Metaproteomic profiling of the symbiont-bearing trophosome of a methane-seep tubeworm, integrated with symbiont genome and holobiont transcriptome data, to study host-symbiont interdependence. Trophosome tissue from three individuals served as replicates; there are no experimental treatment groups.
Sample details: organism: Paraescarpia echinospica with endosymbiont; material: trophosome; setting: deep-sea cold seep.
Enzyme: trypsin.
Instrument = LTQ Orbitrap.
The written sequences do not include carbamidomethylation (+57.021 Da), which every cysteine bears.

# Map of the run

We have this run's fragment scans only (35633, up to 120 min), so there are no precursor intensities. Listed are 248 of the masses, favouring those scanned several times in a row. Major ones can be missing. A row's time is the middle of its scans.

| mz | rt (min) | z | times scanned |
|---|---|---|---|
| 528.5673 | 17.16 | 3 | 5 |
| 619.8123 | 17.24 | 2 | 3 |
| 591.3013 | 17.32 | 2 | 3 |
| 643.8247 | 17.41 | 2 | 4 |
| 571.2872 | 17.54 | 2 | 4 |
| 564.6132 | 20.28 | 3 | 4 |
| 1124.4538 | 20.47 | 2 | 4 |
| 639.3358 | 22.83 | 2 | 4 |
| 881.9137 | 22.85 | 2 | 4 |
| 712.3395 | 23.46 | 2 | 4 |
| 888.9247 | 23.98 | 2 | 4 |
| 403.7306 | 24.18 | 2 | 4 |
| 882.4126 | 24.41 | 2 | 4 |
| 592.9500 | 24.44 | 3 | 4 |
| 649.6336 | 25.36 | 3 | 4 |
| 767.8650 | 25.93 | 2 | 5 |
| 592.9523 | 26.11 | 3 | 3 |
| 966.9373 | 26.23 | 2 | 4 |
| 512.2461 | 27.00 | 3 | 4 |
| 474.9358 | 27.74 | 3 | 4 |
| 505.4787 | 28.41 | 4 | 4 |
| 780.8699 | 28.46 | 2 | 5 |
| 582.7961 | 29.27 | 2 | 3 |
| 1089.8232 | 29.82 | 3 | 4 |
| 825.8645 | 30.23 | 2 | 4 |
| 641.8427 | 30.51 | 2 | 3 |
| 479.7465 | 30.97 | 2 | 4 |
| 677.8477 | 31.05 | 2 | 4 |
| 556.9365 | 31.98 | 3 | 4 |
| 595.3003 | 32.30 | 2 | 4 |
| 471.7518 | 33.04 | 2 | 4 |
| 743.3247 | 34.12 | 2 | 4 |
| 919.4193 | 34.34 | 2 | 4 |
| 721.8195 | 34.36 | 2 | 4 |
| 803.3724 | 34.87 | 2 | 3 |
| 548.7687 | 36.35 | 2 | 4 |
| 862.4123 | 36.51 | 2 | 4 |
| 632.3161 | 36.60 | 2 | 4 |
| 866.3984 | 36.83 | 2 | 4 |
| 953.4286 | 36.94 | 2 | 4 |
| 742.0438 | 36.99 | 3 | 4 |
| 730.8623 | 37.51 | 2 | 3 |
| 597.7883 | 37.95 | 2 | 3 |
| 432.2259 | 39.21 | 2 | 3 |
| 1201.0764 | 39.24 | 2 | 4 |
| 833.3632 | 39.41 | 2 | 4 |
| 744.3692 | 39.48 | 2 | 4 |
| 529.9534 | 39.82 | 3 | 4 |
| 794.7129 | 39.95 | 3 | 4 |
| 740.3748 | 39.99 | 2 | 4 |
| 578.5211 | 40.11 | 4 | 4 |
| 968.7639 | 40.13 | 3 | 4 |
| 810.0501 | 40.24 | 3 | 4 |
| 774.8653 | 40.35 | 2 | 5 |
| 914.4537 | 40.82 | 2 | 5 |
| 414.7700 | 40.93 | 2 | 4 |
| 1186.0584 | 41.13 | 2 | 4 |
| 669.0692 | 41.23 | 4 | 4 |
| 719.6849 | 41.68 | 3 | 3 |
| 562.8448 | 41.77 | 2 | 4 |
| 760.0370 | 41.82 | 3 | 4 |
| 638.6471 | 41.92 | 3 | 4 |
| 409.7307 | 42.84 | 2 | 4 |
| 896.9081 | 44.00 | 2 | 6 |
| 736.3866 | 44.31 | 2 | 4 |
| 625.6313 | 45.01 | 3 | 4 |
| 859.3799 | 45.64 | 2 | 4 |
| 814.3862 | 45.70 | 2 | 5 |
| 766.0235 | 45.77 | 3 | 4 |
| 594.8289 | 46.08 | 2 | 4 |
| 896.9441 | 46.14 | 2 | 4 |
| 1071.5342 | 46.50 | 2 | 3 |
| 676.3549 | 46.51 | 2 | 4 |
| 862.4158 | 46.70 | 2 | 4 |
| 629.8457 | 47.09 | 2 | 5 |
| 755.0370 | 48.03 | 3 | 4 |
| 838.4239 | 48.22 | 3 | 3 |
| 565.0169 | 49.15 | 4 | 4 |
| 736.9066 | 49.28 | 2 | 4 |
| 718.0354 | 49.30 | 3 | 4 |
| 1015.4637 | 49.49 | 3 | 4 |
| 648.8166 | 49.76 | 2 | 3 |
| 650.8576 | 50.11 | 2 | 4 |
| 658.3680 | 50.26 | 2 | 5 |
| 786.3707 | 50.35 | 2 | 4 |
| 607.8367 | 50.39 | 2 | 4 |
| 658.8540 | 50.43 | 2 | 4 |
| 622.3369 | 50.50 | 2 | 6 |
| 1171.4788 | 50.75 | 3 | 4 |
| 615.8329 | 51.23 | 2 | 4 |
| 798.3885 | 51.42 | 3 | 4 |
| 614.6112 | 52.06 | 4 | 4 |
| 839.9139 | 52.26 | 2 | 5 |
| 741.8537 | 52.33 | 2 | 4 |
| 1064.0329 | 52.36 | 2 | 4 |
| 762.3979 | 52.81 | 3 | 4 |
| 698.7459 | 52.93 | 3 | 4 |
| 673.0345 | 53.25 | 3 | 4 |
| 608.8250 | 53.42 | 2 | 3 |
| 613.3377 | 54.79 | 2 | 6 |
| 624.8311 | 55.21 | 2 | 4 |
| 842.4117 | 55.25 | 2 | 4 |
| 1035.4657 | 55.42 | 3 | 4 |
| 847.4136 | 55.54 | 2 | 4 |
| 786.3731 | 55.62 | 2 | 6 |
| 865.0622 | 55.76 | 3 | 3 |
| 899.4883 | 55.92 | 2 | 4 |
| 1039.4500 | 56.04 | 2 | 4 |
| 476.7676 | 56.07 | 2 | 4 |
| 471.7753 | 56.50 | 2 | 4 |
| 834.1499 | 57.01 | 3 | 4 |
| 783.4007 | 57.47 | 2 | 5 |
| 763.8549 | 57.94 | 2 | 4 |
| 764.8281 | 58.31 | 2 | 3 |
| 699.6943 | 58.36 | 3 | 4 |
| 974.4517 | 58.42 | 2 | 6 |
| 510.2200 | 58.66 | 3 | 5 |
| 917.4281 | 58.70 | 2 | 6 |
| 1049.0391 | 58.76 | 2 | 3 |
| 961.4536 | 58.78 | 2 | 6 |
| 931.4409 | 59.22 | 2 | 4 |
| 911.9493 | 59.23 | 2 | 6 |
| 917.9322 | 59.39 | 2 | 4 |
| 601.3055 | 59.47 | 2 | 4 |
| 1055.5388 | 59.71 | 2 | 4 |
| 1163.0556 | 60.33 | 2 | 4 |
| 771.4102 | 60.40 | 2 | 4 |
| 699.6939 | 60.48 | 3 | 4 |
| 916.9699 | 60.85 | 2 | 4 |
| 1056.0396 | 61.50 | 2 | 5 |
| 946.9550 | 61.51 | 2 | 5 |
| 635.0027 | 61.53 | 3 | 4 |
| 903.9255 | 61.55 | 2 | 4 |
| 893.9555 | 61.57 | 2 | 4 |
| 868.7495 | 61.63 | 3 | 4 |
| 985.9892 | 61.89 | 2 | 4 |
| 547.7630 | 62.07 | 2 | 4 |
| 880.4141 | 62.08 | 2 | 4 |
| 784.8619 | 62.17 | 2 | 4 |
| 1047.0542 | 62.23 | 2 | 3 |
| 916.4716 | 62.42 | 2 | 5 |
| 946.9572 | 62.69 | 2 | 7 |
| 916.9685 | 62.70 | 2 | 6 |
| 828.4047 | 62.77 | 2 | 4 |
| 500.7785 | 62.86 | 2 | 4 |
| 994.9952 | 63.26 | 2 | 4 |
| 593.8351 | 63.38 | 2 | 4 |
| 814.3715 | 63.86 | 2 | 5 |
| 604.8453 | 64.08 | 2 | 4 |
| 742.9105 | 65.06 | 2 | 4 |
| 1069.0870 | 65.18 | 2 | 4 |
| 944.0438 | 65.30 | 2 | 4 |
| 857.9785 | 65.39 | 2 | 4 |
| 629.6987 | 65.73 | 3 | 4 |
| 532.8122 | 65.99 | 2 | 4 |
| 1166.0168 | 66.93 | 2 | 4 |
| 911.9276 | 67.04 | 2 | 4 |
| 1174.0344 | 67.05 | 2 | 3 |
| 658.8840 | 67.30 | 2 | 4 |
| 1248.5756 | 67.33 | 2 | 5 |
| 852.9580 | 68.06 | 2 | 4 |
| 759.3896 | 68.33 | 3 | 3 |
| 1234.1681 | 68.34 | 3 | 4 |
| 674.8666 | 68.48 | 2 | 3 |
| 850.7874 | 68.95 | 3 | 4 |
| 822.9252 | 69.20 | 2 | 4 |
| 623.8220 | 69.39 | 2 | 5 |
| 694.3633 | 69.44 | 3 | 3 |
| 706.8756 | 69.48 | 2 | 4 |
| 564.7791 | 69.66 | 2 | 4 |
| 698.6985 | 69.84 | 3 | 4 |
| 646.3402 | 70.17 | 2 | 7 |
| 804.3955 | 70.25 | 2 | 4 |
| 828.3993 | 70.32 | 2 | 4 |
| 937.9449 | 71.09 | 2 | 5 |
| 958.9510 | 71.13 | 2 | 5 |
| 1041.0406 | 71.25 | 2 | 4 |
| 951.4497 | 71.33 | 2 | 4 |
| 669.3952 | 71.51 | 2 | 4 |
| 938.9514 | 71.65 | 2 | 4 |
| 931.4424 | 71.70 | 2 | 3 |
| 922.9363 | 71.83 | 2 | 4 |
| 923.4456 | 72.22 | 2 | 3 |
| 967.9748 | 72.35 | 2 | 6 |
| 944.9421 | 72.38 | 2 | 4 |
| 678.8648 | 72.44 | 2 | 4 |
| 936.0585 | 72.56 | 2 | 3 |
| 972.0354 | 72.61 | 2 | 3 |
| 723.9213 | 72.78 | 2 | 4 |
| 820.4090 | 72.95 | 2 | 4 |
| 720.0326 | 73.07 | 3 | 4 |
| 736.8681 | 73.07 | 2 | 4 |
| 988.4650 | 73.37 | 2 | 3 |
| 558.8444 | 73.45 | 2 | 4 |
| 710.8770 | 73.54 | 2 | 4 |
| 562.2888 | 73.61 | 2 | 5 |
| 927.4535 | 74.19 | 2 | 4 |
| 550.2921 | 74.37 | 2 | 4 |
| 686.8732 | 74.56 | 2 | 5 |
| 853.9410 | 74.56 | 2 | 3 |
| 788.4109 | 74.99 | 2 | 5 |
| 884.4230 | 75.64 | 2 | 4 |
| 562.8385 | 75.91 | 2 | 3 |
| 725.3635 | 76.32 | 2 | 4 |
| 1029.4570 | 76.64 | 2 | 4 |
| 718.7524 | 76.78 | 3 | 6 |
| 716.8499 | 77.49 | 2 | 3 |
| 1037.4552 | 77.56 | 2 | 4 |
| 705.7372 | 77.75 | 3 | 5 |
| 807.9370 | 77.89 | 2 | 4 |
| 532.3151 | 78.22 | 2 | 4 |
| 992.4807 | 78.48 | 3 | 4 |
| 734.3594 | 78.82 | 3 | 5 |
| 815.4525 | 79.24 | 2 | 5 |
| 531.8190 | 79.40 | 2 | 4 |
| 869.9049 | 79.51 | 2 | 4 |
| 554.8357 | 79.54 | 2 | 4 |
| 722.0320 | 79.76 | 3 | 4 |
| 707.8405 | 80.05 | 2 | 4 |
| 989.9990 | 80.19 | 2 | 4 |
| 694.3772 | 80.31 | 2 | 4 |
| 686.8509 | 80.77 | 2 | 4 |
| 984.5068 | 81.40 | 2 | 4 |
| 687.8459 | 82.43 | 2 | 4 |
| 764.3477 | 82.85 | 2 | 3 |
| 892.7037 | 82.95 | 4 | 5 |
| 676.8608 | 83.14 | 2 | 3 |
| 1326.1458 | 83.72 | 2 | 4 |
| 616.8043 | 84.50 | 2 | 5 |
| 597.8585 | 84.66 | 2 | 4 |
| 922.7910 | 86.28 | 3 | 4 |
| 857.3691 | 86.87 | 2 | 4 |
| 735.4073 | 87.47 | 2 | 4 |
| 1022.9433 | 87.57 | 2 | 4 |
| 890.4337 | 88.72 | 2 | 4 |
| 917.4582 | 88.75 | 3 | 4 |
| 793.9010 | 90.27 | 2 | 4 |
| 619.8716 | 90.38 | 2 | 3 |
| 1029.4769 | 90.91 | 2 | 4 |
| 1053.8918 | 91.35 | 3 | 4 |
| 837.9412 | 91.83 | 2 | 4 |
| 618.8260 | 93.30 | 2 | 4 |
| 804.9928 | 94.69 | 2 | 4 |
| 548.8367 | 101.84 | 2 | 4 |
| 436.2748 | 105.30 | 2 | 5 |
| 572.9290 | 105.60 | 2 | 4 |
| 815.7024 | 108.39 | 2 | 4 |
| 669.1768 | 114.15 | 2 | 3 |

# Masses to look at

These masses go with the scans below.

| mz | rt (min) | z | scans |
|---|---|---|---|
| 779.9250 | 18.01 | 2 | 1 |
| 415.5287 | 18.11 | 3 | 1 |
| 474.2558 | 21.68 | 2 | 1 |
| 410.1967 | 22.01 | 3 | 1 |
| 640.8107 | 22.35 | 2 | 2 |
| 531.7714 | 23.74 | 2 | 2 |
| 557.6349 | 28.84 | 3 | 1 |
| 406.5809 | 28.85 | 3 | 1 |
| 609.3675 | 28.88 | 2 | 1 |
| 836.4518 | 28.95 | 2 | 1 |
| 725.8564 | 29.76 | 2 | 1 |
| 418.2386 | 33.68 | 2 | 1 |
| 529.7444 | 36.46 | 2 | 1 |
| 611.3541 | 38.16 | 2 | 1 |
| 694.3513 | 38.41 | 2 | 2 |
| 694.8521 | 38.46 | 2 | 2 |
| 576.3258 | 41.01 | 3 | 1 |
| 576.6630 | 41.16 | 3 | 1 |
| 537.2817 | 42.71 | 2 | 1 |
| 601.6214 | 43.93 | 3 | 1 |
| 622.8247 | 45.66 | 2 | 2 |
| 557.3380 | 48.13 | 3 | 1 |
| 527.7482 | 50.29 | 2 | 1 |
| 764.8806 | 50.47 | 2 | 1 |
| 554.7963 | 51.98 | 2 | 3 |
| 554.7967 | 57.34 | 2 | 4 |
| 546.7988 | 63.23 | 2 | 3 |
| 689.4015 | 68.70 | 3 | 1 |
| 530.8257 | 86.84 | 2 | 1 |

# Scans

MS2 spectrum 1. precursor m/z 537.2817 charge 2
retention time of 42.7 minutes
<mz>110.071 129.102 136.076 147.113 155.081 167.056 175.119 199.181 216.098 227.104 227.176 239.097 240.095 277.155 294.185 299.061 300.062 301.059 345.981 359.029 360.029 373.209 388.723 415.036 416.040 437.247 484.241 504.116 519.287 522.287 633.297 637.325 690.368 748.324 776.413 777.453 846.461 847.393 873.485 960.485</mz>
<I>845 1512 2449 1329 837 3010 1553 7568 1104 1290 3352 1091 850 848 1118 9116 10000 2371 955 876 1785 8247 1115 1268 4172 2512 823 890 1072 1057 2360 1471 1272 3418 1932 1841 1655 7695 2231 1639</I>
Call: LLVDMEPEK (high)
Fragment annotation: 147.113 [y1+], 373.209 [y3+], 633.297 [y5+], 748.324 [y6+], 847.393 [y7+], 960.485 [y8+], 227.176 [b2+], 129.102 [y1-H2O+], 484.241 [y4-H2O+], 199.181 [a2+]

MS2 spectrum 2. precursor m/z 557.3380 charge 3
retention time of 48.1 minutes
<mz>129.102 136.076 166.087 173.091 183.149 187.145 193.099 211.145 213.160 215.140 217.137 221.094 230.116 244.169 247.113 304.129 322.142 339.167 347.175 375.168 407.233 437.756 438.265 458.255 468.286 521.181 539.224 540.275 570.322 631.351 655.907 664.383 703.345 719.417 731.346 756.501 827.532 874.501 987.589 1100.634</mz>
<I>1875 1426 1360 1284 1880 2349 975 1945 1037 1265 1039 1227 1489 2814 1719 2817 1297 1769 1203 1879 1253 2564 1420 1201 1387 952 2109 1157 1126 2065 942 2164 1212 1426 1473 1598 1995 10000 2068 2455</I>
Call: ITQQVLIPIKEYPK (fairly high)
Fragment annotation: 244.169 [y2+], 407.233 [y3+], 874.501 [y7+], 437.756 [y7++], 987.589 [y8+], 215.140 [b2+], 570.322 [b5+], 129.102 [y1-H2O+], 719.417 [y12-H2O++], 187.145 [a2+], 468.286 [internal PIKE], 136.076 [Y immonium]

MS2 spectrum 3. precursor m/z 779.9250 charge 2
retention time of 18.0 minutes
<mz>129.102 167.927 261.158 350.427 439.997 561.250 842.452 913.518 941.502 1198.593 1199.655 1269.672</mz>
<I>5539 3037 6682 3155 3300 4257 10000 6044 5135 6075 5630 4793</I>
Call: RIAAGSGTQVQEVNK isolated at M+1 (low)
Fragment annotation: 261.158 [y2+], 842.452 [b9+], 941.502 [b10+], 129.102 [y1-H2O+], 913.518 [a10+]

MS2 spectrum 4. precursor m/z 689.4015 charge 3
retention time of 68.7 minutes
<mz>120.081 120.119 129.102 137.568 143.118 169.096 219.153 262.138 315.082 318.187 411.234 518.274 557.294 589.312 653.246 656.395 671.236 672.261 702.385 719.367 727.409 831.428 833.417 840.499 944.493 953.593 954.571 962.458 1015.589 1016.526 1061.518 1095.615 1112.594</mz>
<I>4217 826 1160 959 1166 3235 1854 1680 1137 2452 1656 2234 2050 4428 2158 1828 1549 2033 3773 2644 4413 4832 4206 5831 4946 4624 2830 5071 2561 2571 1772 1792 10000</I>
Call: KVSNVQAIIPALELANTQR isolated at M+1 (fairly high)
Fragment annotation: 518.274 [y4+], 589.312 [y5+], 702.385 [y6+], 831.428 [y7+], 1112.594 [y10+], 727.409 [b7+], 840.499 [b8+], 953.593 [b9+], 411.234 [b4-H2O+], 169.096 [internal PA]

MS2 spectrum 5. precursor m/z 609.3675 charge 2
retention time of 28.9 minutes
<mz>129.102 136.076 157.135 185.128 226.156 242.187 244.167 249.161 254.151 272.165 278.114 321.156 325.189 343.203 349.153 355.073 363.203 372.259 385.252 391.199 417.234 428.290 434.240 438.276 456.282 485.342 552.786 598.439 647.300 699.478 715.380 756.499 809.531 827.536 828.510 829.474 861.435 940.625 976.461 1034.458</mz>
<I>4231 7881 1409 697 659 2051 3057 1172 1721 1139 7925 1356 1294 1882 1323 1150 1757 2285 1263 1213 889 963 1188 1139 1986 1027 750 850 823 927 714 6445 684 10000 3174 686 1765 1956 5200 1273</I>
Call: GGYIAGTIIKPK (high)
Fragment annotation: 244.167 [y2+], 372.259 [y3+], 485.342 [y4+], 699.478 [y6+], 756.499 [y7+], 827.536 [y8+], 940.625 [y9+], 278.114 [b3+], 391.199 [b4+], 129.102 [y1-H2O+], 226.156 [y2-H2O+], 809.531 [y8-H2O+], 715.380 [b8-H2O+], 363.203 [a4+], 157.135 [internal IA-CO], 185.128 [internal IA], 242.187 [internal IK], 136.076 [Y immonium]

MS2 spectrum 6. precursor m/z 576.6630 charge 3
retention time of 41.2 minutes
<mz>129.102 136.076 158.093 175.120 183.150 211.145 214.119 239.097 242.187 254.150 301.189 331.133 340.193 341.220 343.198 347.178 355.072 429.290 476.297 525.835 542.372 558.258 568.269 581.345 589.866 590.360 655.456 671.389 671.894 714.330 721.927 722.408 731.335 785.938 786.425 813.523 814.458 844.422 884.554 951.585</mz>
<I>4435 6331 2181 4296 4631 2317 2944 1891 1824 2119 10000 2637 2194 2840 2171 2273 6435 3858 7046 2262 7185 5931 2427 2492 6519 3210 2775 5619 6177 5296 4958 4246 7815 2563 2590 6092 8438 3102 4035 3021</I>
Call: VGGATYQVPVEVRPVR isolated at M+1 (fairly high)
Fragment annotation: 175.120 [y1+], 951.585 [y8+], 476.297 [y8++], 525.835 [y9++], 589.866 [y10++], 671.389 [y11++], 721.927 [y12++], 785.938 [y14++], 814.458 [y15++], 214.119 [b3+], 158.093 [y1-NH3+], 581.345 [y10-NH3++], 129.102 [a2+], 136.076 [Y immonium], 671.894 [y11++ isotope]

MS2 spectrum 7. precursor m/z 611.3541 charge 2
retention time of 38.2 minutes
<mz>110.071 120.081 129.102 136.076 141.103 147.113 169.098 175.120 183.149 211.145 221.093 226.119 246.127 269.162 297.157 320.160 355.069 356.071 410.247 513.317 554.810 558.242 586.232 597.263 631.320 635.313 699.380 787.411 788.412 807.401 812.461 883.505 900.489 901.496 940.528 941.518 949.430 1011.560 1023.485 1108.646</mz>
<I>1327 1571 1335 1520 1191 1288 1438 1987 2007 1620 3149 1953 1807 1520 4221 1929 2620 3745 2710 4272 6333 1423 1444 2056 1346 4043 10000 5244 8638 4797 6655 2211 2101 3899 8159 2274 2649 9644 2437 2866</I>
Call: none found

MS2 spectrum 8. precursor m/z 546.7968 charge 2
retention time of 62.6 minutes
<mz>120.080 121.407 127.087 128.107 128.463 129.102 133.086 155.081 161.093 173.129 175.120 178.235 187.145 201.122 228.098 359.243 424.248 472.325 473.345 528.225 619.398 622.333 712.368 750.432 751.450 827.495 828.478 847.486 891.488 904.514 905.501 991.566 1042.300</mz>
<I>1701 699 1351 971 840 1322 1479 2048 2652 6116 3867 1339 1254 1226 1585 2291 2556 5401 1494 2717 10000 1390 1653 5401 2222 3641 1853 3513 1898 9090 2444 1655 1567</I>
Call: TSGPMFLALR (high)
Fragment annotation: 175.120 [y1+], 359.243 [y3+], 472.325 [y4+], 619.398 [y5+], 750.432 [y6+], 847.486 [y7+], 424.248 [y7++], 904.514 [y8+], 228.098 [b3-H2O+], 161.093 [a2+], 127.087 [internal GP-CO], 155.081 [internal GP], 120.080 [F immonium]

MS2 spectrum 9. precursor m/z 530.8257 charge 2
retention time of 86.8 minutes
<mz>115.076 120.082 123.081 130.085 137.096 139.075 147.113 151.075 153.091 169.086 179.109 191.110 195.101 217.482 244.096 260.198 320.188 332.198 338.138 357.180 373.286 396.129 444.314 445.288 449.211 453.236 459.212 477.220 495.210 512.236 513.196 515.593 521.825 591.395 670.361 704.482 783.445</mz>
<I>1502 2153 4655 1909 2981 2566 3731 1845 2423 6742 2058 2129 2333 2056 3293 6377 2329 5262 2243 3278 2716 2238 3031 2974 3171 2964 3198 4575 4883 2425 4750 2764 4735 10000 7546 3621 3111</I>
Call: QDLIFAILK (high)
Fragment annotation: 147.113 [y1+], 260.198 [y2+], 373.286 [y3+], 444.314 [y4+], 591.395 [y5+], 704.482 [y6+], 244.096 [b2+], 357.180 [b3+], 130.085 [y1-NH3+], 453.236 [b4-NH3+], 670.361 [b6-H2O+], 783.445 [b7-H2O+], 521.825 [prec-H2O++], 332.198 [internal IFA], 445.288 [internal LIFA], 120.082 [F immonium]

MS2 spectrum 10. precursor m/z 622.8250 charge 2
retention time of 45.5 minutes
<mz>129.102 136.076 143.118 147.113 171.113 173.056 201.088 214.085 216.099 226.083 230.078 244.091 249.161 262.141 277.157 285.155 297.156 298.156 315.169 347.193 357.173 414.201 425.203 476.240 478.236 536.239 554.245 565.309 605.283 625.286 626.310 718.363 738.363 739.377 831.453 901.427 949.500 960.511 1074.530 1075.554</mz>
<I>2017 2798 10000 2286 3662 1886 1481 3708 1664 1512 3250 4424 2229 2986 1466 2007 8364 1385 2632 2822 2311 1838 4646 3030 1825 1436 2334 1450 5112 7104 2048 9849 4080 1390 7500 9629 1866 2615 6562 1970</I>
Call: AVNEILEEAEK (high)
Fragment annotation: 147.113 [y1+], 347.193 [y3+], 476.240 [y4+], 605.283 [y5+], 718.363 [y6+], 831.453 [y7+], 1074.530 [y9+], 171.113 [b2+], 285.155 [b3+], 414.201 [b4+], 129.102 [y1-H2O+], 143.118 [a2+]

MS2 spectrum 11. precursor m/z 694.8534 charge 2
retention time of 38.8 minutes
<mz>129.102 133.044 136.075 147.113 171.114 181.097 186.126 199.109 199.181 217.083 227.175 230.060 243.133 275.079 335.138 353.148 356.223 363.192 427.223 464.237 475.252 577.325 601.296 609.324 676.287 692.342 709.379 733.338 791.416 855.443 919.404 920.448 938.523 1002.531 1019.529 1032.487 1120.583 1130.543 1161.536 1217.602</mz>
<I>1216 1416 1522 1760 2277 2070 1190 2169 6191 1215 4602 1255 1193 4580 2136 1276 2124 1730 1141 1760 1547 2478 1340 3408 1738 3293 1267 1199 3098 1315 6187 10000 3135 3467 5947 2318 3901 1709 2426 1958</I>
Call: LLEIGEEEAQEK isolated at M+1 (high)
Fragment annotation: 147.113 [y1+], 475.252 [y4+], 733.338 [y6+], 919.404 [y8+], 1032.487 [y9+], 1161.536 [y10+], 227.175 [b2+], 356.223 [b3+], 129.102 [y1-H2O+], 199.181 [a2+]

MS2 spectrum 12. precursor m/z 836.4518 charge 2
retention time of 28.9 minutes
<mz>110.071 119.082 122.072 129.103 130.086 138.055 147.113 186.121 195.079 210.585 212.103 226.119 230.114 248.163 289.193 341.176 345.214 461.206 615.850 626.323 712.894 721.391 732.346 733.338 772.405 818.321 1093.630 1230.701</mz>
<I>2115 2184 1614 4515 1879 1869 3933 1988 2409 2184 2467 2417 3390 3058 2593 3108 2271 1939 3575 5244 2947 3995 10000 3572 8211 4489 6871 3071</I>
Call: TQPNHGVLVVGYGTTK isolated at M+1 (fairly high)
Fragment annotation: 147.113 [y1+], 248.163 [y2+], 626.323 [y6+], 1093.630 [y11+], 1230.701 [y12+], 615.850 [y12++], 721.391 [y14++], 230.114 [b2+], 129.103 [y1-H2O+], 130.086 [y1-NH3+], 712.894 [y14-NH3++], 212.103 [b2-H2O+], 226.119 [internal QP], 110.071 [H immonium]

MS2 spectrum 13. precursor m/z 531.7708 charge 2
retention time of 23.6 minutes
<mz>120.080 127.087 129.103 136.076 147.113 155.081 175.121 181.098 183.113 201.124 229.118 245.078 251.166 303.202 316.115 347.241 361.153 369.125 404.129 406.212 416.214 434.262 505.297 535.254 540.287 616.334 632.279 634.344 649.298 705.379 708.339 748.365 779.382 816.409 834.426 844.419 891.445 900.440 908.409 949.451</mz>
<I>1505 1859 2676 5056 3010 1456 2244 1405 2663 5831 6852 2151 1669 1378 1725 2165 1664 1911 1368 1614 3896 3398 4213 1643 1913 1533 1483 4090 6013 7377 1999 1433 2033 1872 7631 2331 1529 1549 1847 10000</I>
Call: LDEAEASSLK (high)
Fragment annotation: 147.113 [y1+], 434.262 [y4+], 505.297 [y5+], 634.344 [y6+], 705.379 [y7+], 834.426 [y8+], 949.451 [y9+], 229.118 [b2+], 129.103 [y1-H2O+], 616.334 [y6-H2O+], 816.409 [y8-H2O+], 201.124 [a2+], 245.078 [internal DE], 316.115 [internal DEA]

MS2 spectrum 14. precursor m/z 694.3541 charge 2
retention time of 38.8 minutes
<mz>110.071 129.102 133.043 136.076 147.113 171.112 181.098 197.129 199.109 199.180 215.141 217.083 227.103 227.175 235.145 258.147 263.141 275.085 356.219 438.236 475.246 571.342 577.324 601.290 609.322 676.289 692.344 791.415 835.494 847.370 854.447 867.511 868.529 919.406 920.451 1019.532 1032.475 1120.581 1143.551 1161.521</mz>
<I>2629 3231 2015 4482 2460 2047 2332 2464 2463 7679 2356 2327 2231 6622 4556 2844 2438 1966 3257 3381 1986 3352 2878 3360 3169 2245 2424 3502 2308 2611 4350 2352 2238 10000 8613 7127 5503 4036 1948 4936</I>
Call: LLEIGEEEAQEK (fairly high)
Fragment annotation: 147.113 [y1+], 475.246 [y4+], 919.406 [y8+], 1032.475 [y9+], 1161.521 [y10+], 227.175 [b2+], 356.219 [b3+], 129.102 [y1-H2O+], 258.147 [y2-H2O+], 199.180 [a2+]

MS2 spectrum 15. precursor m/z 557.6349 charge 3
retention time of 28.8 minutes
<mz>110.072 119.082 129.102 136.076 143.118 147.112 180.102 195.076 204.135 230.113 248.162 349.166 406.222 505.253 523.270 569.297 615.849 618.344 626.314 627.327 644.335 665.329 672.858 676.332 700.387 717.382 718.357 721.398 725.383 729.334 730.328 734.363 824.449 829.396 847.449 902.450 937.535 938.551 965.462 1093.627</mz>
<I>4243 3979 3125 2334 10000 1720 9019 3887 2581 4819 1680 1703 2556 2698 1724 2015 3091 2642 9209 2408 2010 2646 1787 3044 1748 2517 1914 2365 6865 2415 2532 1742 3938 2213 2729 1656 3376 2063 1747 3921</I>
Call: TQPNHGVLVVGYGTTK (high)
Fragment annotation: 147.112 [y1+], 248.162 [y2+], 406.222 [y4+], 569.297 [y5+], 626.314 [y6+], 725.383 [y7+], 824.449 [y8+], 937.535 [y9+], 1093.627 [y11+], 615.849 [y12++], 672.858 [y13++], 721.398 [y14++], 230.113 [b2+], 734.363 [b7+], 847.449 [b8+], 129.102 [y1-H2O+], 505.253 [internal PNHGV], 110.072 [H immonium], 136.076 [Y immonium]

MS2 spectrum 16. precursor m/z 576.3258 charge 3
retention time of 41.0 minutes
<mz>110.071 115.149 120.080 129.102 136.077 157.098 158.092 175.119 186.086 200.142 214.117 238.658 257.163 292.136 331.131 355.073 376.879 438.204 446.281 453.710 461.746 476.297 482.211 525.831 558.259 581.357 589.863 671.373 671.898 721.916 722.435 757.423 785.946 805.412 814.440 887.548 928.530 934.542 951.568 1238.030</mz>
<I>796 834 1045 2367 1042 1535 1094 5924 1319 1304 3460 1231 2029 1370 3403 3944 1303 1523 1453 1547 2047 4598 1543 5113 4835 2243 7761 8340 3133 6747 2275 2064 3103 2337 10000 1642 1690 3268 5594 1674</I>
Call: VGGATYQVPVEVRPVR (high)
Fragment annotation: 175.119 [y1+], 951.568 [y8+], 476.297 [y8++], 525.831 [y9++], 589.863 [y10++], 671.373 [y11++], 721.916 [y12++], 757.423 [y13++], 785.946 [y14++], 814.440 [y15++], 157.098 [b2+], 214.117 [b3+], 158.092 [y1-NH3+], 257.163 [y2-NH3+], 934.542 [y8-NH3+], 129.102 [a2+], 186.086 [internal GGA], 136.077 [Y immonium]

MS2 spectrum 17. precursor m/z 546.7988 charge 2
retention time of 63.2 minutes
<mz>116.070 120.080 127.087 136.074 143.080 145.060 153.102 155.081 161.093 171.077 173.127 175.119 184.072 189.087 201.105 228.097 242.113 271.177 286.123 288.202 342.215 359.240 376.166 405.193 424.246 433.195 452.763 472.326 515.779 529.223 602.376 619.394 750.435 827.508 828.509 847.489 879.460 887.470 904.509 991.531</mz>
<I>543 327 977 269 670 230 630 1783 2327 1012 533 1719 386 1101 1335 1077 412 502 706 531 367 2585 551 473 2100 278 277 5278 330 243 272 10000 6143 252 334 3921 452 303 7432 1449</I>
Same precursor as scan 8. Shared peaks include that scan's y1+, y3+, y4+, y5+, y6+, y7+, y7++ and y8+.
Call: TSGPMFLALR (high)
Fragment annotation: 175.119 [y1+], 288.202 [y2+], 359.240 [y3+], 472.326 [y4+], 619.394 [y5+], 750.435 [y6+], 847.489 [y7+], 424.246 [y7++], 904.509 [y8+], 452.763 [y8++], 991.531 [y9+], 189.087 [b2+], 271.177 [y2-NH3+], 342.215 [y3-NH3+], 602.376 [y5-NH3+], 887.470 [y8-NH3+], 171.077 [b2-H2O+], 228.097 [b3-H2O+], 161.093 [a2+], 127.087 [internal GP-CO], 145.060 [internal SG], 155.081 [internal GP], 242.113 [internal SGP], 286.123 [internal GPM], 120.080 [F immonium]

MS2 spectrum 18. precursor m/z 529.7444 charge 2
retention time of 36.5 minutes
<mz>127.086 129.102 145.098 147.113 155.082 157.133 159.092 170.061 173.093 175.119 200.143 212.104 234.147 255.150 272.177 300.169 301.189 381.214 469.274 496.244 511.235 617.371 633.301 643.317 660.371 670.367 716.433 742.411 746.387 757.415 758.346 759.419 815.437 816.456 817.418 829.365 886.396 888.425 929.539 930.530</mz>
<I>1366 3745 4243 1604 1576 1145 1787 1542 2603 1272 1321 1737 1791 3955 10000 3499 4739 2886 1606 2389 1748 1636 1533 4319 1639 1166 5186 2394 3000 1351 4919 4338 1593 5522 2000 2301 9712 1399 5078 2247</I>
Call: ATGADFDFSK (high)
Fragment annotation: 147.113 [y1+], 234.147 [y2+], 381.214 [y3+], 496.244 [y4+], 643.317 [y5+], 758.346 [y6+], 829.365 [y7+], 886.396 [y8+], 173.093 [b2+], 129.102 [y1-H2O+], 155.082 [b2-H2O+], 212.104 [b3-H2O+], 145.098 [a2+]

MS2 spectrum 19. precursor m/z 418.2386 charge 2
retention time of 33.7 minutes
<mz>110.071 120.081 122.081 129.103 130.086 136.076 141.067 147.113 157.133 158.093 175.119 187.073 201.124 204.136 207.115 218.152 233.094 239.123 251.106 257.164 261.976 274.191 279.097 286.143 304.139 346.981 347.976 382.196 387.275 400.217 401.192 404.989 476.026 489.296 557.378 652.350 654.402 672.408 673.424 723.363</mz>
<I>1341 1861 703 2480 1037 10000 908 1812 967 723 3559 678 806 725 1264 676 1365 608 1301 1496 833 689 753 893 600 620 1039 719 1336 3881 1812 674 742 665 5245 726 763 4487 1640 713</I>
Call: YDGLIVR (fairly high)
Fragment annotation: 175.119 [y1+], 274.191 [y2+], 387.275 [y3+], 557.378 [y5+], 672.408 [y6+], 279.097 [b2+], 158.093 [y1-NH3+], 257.164 [y2-NH3+], 654.402 [y6-H2O+], 251.106 [a2+], 286.143 [internal DGL], 136.076 [Y immonium]

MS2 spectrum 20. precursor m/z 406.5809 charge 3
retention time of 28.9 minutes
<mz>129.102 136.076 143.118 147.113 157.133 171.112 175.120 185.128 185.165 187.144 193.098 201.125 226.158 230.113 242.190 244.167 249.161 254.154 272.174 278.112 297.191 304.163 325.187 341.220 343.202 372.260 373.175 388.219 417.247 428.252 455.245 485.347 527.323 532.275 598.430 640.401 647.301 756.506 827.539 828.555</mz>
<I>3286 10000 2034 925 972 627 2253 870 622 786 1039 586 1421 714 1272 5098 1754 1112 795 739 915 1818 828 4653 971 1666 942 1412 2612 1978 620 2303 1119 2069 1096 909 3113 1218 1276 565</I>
Same neutral mass as scan 5, at another charge and at about the same time. Recurring here: scan 5's b3+, y2+, y3+, y4+, y7+ and y8+.
Call: GGYIAGTIIKPK (high)
Fragment annotation: 147.113 [y1+], 244.167 [y2+], 372.260 [y3+], 485.347 [y4+], 598.430 [y5+], 756.506 [y7+], 827.539 [y8+], 278.112 [b3+], 129.102 [y1-H2O+], 226.158 [y2-H2O+], 230.113 [internal AGT], 136.076 [Y immonium]

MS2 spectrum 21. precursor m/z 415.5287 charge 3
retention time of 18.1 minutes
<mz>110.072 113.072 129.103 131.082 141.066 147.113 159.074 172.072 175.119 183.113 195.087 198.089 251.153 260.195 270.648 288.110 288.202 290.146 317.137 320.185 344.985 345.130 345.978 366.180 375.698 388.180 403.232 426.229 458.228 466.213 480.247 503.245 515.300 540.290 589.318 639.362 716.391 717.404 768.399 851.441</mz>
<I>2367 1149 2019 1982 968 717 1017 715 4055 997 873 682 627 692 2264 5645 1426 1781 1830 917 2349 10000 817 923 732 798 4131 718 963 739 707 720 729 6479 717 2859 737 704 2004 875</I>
Call: GTGNM[+15.9949]EVHLDR (high)
Fragment annotation: 175.119 [y1+], 290.146 [y2+], 403.232 [y3+], 540.290 [y4+], 270.648 [y4++], 639.362 [y5+], 320.185 [y5++], 768.399 [y6+], 458.228 [y7++], 159.074 [b2+], 375.698 [y6-H2O++], 851.441 [y7-CH4SO+], 141.066 [b2-H2O+], 198.089 [b3-H2O+], 131.082 [a2+], 172.072 [internal GN], 366.180 [internal EVH], 110.072 [H immonium]

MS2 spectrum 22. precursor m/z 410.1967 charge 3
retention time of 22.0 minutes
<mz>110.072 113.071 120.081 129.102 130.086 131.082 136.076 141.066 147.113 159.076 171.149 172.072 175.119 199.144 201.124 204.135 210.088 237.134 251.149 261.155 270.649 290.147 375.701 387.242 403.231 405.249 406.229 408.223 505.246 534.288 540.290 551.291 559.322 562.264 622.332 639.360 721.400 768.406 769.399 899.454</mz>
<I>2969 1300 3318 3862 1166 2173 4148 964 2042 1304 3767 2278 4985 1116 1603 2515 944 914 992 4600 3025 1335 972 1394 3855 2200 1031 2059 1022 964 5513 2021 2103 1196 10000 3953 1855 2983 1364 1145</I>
Relative to scan 21, this peptide measures about 16.00 Da lighter. The peaks in common include that scan's b2+, y1+, y2+, y3+, y4+, y4++, y5+ and y6+.
Call: GTGNMEVHLDR (high)
Fragment annotation: 175.119 [y1+], 290.147 [y2+], 403.231 [y3+], 540.290 [y4+], 270.649 [y4++], 639.360 [y5+], 768.406 [y6+], 159.076 [b2+], 622.332 [y5-NH3+], 375.701 [y6-H2O++], 141.066 [b2-H2O+], 131.082 [a2+], 172.072 [internal GN], 237.134 [internal VH], 251.149 [internal HL], 110.072 [H immonium]

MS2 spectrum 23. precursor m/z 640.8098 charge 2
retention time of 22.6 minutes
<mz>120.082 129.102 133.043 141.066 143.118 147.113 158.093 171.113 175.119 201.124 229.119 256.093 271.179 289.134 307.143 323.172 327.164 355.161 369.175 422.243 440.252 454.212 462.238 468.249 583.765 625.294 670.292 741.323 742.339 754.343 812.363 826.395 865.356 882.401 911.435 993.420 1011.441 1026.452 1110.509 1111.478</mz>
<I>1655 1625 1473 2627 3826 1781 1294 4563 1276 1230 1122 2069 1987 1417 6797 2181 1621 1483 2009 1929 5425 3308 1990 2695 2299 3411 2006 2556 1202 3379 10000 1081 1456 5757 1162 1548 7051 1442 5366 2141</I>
Call: AVVEQEYSAER (high)
Fragment annotation: 175.119 [y1+], 462.238 [y4+], 625.294 [y5+], 754.343 [y6+], 882.401 [y7+], 1011.441 [y8+], 1110.509 [y9+], 171.113 [b2+], 158.093 [y1-NH3+], 993.420 [y8-H2O+], 143.118 [a2+]

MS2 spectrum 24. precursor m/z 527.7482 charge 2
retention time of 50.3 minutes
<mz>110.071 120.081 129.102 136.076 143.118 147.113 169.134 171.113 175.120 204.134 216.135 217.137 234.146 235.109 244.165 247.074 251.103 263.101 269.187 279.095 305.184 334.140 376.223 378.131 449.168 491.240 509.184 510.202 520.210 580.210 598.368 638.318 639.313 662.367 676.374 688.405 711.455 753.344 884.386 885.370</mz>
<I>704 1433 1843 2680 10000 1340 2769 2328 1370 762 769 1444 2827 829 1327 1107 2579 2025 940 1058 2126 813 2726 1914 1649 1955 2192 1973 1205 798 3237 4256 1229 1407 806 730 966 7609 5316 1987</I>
Call: GLMDFDAASK (high)
Fragment annotation: 147.113 [y1+], 234.146 [y2+], 305.184 [y3+], 376.223 [y4+], 638.318 [y6+], 753.344 [y7+], 884.386 [y8+], 171.113 [b2+], 129.102 [y1-H2O+], 216.135 [y2-H2O+], 143.118 [a2+], 247.074 [internal MD], 334.140 [internal FDA], 378.131 [internal DFD], 449.168 [internal DFDA], 120.081 [F immonium]

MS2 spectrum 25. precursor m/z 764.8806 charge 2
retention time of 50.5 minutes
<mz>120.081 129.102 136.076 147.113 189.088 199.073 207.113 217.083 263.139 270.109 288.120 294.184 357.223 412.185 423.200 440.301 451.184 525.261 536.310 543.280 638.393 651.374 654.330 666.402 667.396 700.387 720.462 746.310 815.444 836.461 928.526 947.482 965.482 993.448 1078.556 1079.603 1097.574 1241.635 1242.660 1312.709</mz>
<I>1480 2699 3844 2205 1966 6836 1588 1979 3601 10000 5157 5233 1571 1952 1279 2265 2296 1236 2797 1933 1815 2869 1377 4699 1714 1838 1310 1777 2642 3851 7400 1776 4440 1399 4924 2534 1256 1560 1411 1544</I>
Call: DTAYLEGKDLEFK (high)
Fragment annotation: 147.113 [y1+], 294.184 [y2+], 536.310 [y4+], 836.461 [y7+], 965.482 [y8+], 1078.556 [y9+], 1241.635 [y10+], 217.083 [b2+], 288.120 [b3+], 451.184 [b4+], 993.448 [b9+], 129.102 [y1-H2O+], 947.482 [y8-H2O+], 199.073 [b2-H2O+], 270.109 [b3-H2O+], 189.088 [a2+], 120.081 [F immonium], 136.076 [Y immonium]

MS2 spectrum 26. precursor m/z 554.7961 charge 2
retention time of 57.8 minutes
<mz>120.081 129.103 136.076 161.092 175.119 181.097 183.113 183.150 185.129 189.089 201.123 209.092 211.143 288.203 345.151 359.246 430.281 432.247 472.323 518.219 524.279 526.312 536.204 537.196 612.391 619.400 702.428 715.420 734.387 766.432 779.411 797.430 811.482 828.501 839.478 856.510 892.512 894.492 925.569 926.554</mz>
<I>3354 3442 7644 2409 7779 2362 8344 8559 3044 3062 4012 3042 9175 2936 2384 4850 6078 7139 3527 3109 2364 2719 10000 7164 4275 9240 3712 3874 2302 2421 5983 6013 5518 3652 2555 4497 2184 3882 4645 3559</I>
Against scan 17, this peptide measures about 15.99 Da heavier. Shared peaks include scan 17's b2+, y1+, y2+, y3+, y4+ and y5+. Moved by the same mass, divided by the ion's charge: that scan's y6+ to 766.432, y7++ to 432.247.
Call: TSGPM[+15.9949]FLALR (high)
Fragment annotation: 175.119 [y1+], 288.203 [y2+], 359.246 [y3+], 472.323 [y4+], 619.400 [y5+], 766.432 [y6+], 432.247 [y7++], 189.089 [b2+], 856.510 [y8-CH4SO+], 161.092 [a2+], 120.081 [F immonium]

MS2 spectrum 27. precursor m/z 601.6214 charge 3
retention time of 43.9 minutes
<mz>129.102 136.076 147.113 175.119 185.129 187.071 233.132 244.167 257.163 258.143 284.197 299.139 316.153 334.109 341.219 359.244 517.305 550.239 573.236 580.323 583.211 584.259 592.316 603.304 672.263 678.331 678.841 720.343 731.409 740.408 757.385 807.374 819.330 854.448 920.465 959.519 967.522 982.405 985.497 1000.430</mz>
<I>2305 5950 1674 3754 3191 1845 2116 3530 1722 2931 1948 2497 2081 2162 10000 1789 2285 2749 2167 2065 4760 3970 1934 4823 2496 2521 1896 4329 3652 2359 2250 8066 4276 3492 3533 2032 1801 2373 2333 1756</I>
Call: GEM[+15.9949]ISDGELNSHDILR isolated at M+1 (fairly high)
Fragment annotation: 175.119 [y1+], 740.408 [y6+], 854.448 [y7+], 967.522 [y8+], 678.331 [y12++], 187.071 [b2+], 334.109 [b3+]

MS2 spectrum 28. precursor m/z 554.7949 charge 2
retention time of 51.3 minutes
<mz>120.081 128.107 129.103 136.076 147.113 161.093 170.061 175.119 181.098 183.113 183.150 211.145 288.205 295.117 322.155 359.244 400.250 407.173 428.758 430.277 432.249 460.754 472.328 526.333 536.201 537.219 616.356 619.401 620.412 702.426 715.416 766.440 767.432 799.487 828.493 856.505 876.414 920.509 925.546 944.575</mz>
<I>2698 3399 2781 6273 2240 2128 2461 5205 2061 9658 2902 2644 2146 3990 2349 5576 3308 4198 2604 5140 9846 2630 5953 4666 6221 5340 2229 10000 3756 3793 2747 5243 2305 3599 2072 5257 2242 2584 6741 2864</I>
The same precursor as scan 26, but 7 min earlier. Recurring here: that scan's y1+, y2+, y3+, y4+, y5+, y6+ and y7++.
Call: TSGPM[+15.9949]FLALR (high)
Fragment annotation: 175.119 [y1+], 288.205 [y2+], 359.244 [y3+], 472.328 [y4+], 619.401 [y5+], 766.440 [y6+], 432.249 [y7++], 920.509 [y8+], 460.754 [y8++], 799.487 [y7-CH4SO+], 400.250 [y7-CH4SO++], 856.505 [y8-CH4SO+], 428.758 [y8-CH4SO++], 161.093 [a2+], 120.081 [F immonium]

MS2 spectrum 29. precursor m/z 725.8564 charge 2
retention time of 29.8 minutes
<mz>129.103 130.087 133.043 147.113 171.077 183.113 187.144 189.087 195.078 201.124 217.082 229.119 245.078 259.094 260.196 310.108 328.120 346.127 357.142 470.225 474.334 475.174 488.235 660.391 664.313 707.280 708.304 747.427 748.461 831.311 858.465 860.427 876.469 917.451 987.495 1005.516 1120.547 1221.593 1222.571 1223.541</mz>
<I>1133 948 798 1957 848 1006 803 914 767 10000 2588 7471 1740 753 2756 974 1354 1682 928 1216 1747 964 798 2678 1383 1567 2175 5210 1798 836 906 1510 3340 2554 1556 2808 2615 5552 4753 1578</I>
Call: VETDEESGETIIK isolated at M+1 (high)
Fragment annotation: 147.113 [y1+], 260.196 [y2+], 474.334 [y4+], 660.391 [y6+], 747.427 [y7+], 876.469 [y8+], 1005.516 [y9+], 1120.547 [y10+], 1221.593 [y11+], 229.119 [b2+], 129.103 [y1-H2O+], 130.087 [y1-NH3+], 858.465 [y8-H2O+], 987.495 [y9-H2O+], 201.124 [a2+], 189.087 [internal TD-CO], 217.082 [internal TD], 245.078 [internal DE], 259.094 [internal EE], 346.127 [internal ETD]

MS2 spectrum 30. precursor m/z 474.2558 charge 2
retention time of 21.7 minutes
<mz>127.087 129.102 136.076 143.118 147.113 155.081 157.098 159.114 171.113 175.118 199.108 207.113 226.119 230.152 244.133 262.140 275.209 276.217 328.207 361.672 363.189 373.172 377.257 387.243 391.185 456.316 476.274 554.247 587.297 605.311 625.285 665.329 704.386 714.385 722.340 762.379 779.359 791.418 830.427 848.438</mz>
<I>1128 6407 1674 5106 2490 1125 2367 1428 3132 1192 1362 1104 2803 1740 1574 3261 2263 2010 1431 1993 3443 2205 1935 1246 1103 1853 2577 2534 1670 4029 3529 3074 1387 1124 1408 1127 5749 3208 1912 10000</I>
Call: VGSVELTDK (high)
Fragment annotation: 147.113 [y1+], 262.140 [y2+], 363.189 [y3+], 476.274 [y4+], 605.311 [y5+], 704.386 [y6+], 791.418 [y7+], 848.438 [y8+], 157.098 [b2+], 244.133 [b3+], 830.427 [y8-H2O+], 226.119 [b3-H2O+], 129.102 [a2+], 373.172 [internal GSVE]

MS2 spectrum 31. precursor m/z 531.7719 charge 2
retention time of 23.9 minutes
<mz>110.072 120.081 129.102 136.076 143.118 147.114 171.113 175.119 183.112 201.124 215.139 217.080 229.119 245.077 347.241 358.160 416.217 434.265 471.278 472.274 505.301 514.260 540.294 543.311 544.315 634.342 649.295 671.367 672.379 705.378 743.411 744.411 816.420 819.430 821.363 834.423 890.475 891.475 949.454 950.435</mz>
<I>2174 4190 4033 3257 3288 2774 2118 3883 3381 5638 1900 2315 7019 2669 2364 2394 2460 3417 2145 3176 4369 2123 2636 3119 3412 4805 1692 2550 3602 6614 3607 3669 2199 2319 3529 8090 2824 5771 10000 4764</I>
The same precursor as scan 13 and at about the same time. Recurring here: that scan's b2+, y1+, y4+, y5+, y6+, y7+, y8+ and y9+.
Call: LDEAEASSLK (high)
Fragment annotation: 147.114 [y1+], 434.265 [y4+], 505.301 [y5+], 634.342 [y6+], 705.378 [y7+], 834.423 [y8+], 949.454 [y9+], 229.119 [b2+], 358.160 [b3+], 129.102 [y1-H2O+], 816.420 [y8-H2O+], 201.124 [a2+]

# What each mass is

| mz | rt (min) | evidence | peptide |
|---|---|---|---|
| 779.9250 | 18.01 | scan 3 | RIAAGSGTQVQEVNK isolated at M+1 (uncertain) |
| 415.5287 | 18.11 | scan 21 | GTGNM[+15.9949]EVHLDR |
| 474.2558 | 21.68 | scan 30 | VGSVELTDK |
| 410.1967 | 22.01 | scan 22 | GTGNMEVHLDR |
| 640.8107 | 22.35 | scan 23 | AVVEQEYSAER |
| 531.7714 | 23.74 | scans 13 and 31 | LDEAEASSLK |
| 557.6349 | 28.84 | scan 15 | TQPNHGVLVVGYGTTK |
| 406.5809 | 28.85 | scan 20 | GGYIAGTIIKPK |
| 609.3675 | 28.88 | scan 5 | GGYIAGTIIKPK |
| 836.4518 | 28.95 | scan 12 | TQPNHGVLVVGYGTTK isolated at M+1 |
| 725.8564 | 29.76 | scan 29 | VETDEESGETIIK isolated at M+1 |
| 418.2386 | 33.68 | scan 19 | YDGLIVR |
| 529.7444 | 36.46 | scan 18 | ATGADFDFSK |
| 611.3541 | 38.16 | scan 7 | unassigned |
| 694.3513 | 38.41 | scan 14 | LLEIGEEEAQEK |
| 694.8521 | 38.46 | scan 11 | LLEIGEEEAQEK isolated at M+1 |
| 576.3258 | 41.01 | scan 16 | VGGATYQVPVEVRPVR |
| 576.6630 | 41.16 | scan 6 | VGGATYQVPVEVRPVR isolated at M+1 |
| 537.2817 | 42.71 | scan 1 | LLVDMEPEK |
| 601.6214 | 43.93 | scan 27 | GEM[+15.9949]ISDGELNSHDILR isolated at M+1 |
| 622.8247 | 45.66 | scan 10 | AVNEILEEAEK |
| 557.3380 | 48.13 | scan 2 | ITQQVLIPIKEYPK |
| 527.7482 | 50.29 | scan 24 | GLMDFDAASK |
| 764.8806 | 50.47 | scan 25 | DTAYLEGKDLEFK |
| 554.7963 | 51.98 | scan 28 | TSGPM[+15.9949]FLALR |
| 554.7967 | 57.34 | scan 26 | TSGPM[+15.9949]FLALR |
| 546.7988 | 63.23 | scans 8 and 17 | TSGPMFLALR |
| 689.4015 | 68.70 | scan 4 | KVSNVQAIIPALELANTQR isolated at M+1 |
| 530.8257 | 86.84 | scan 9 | QDLIFAILK |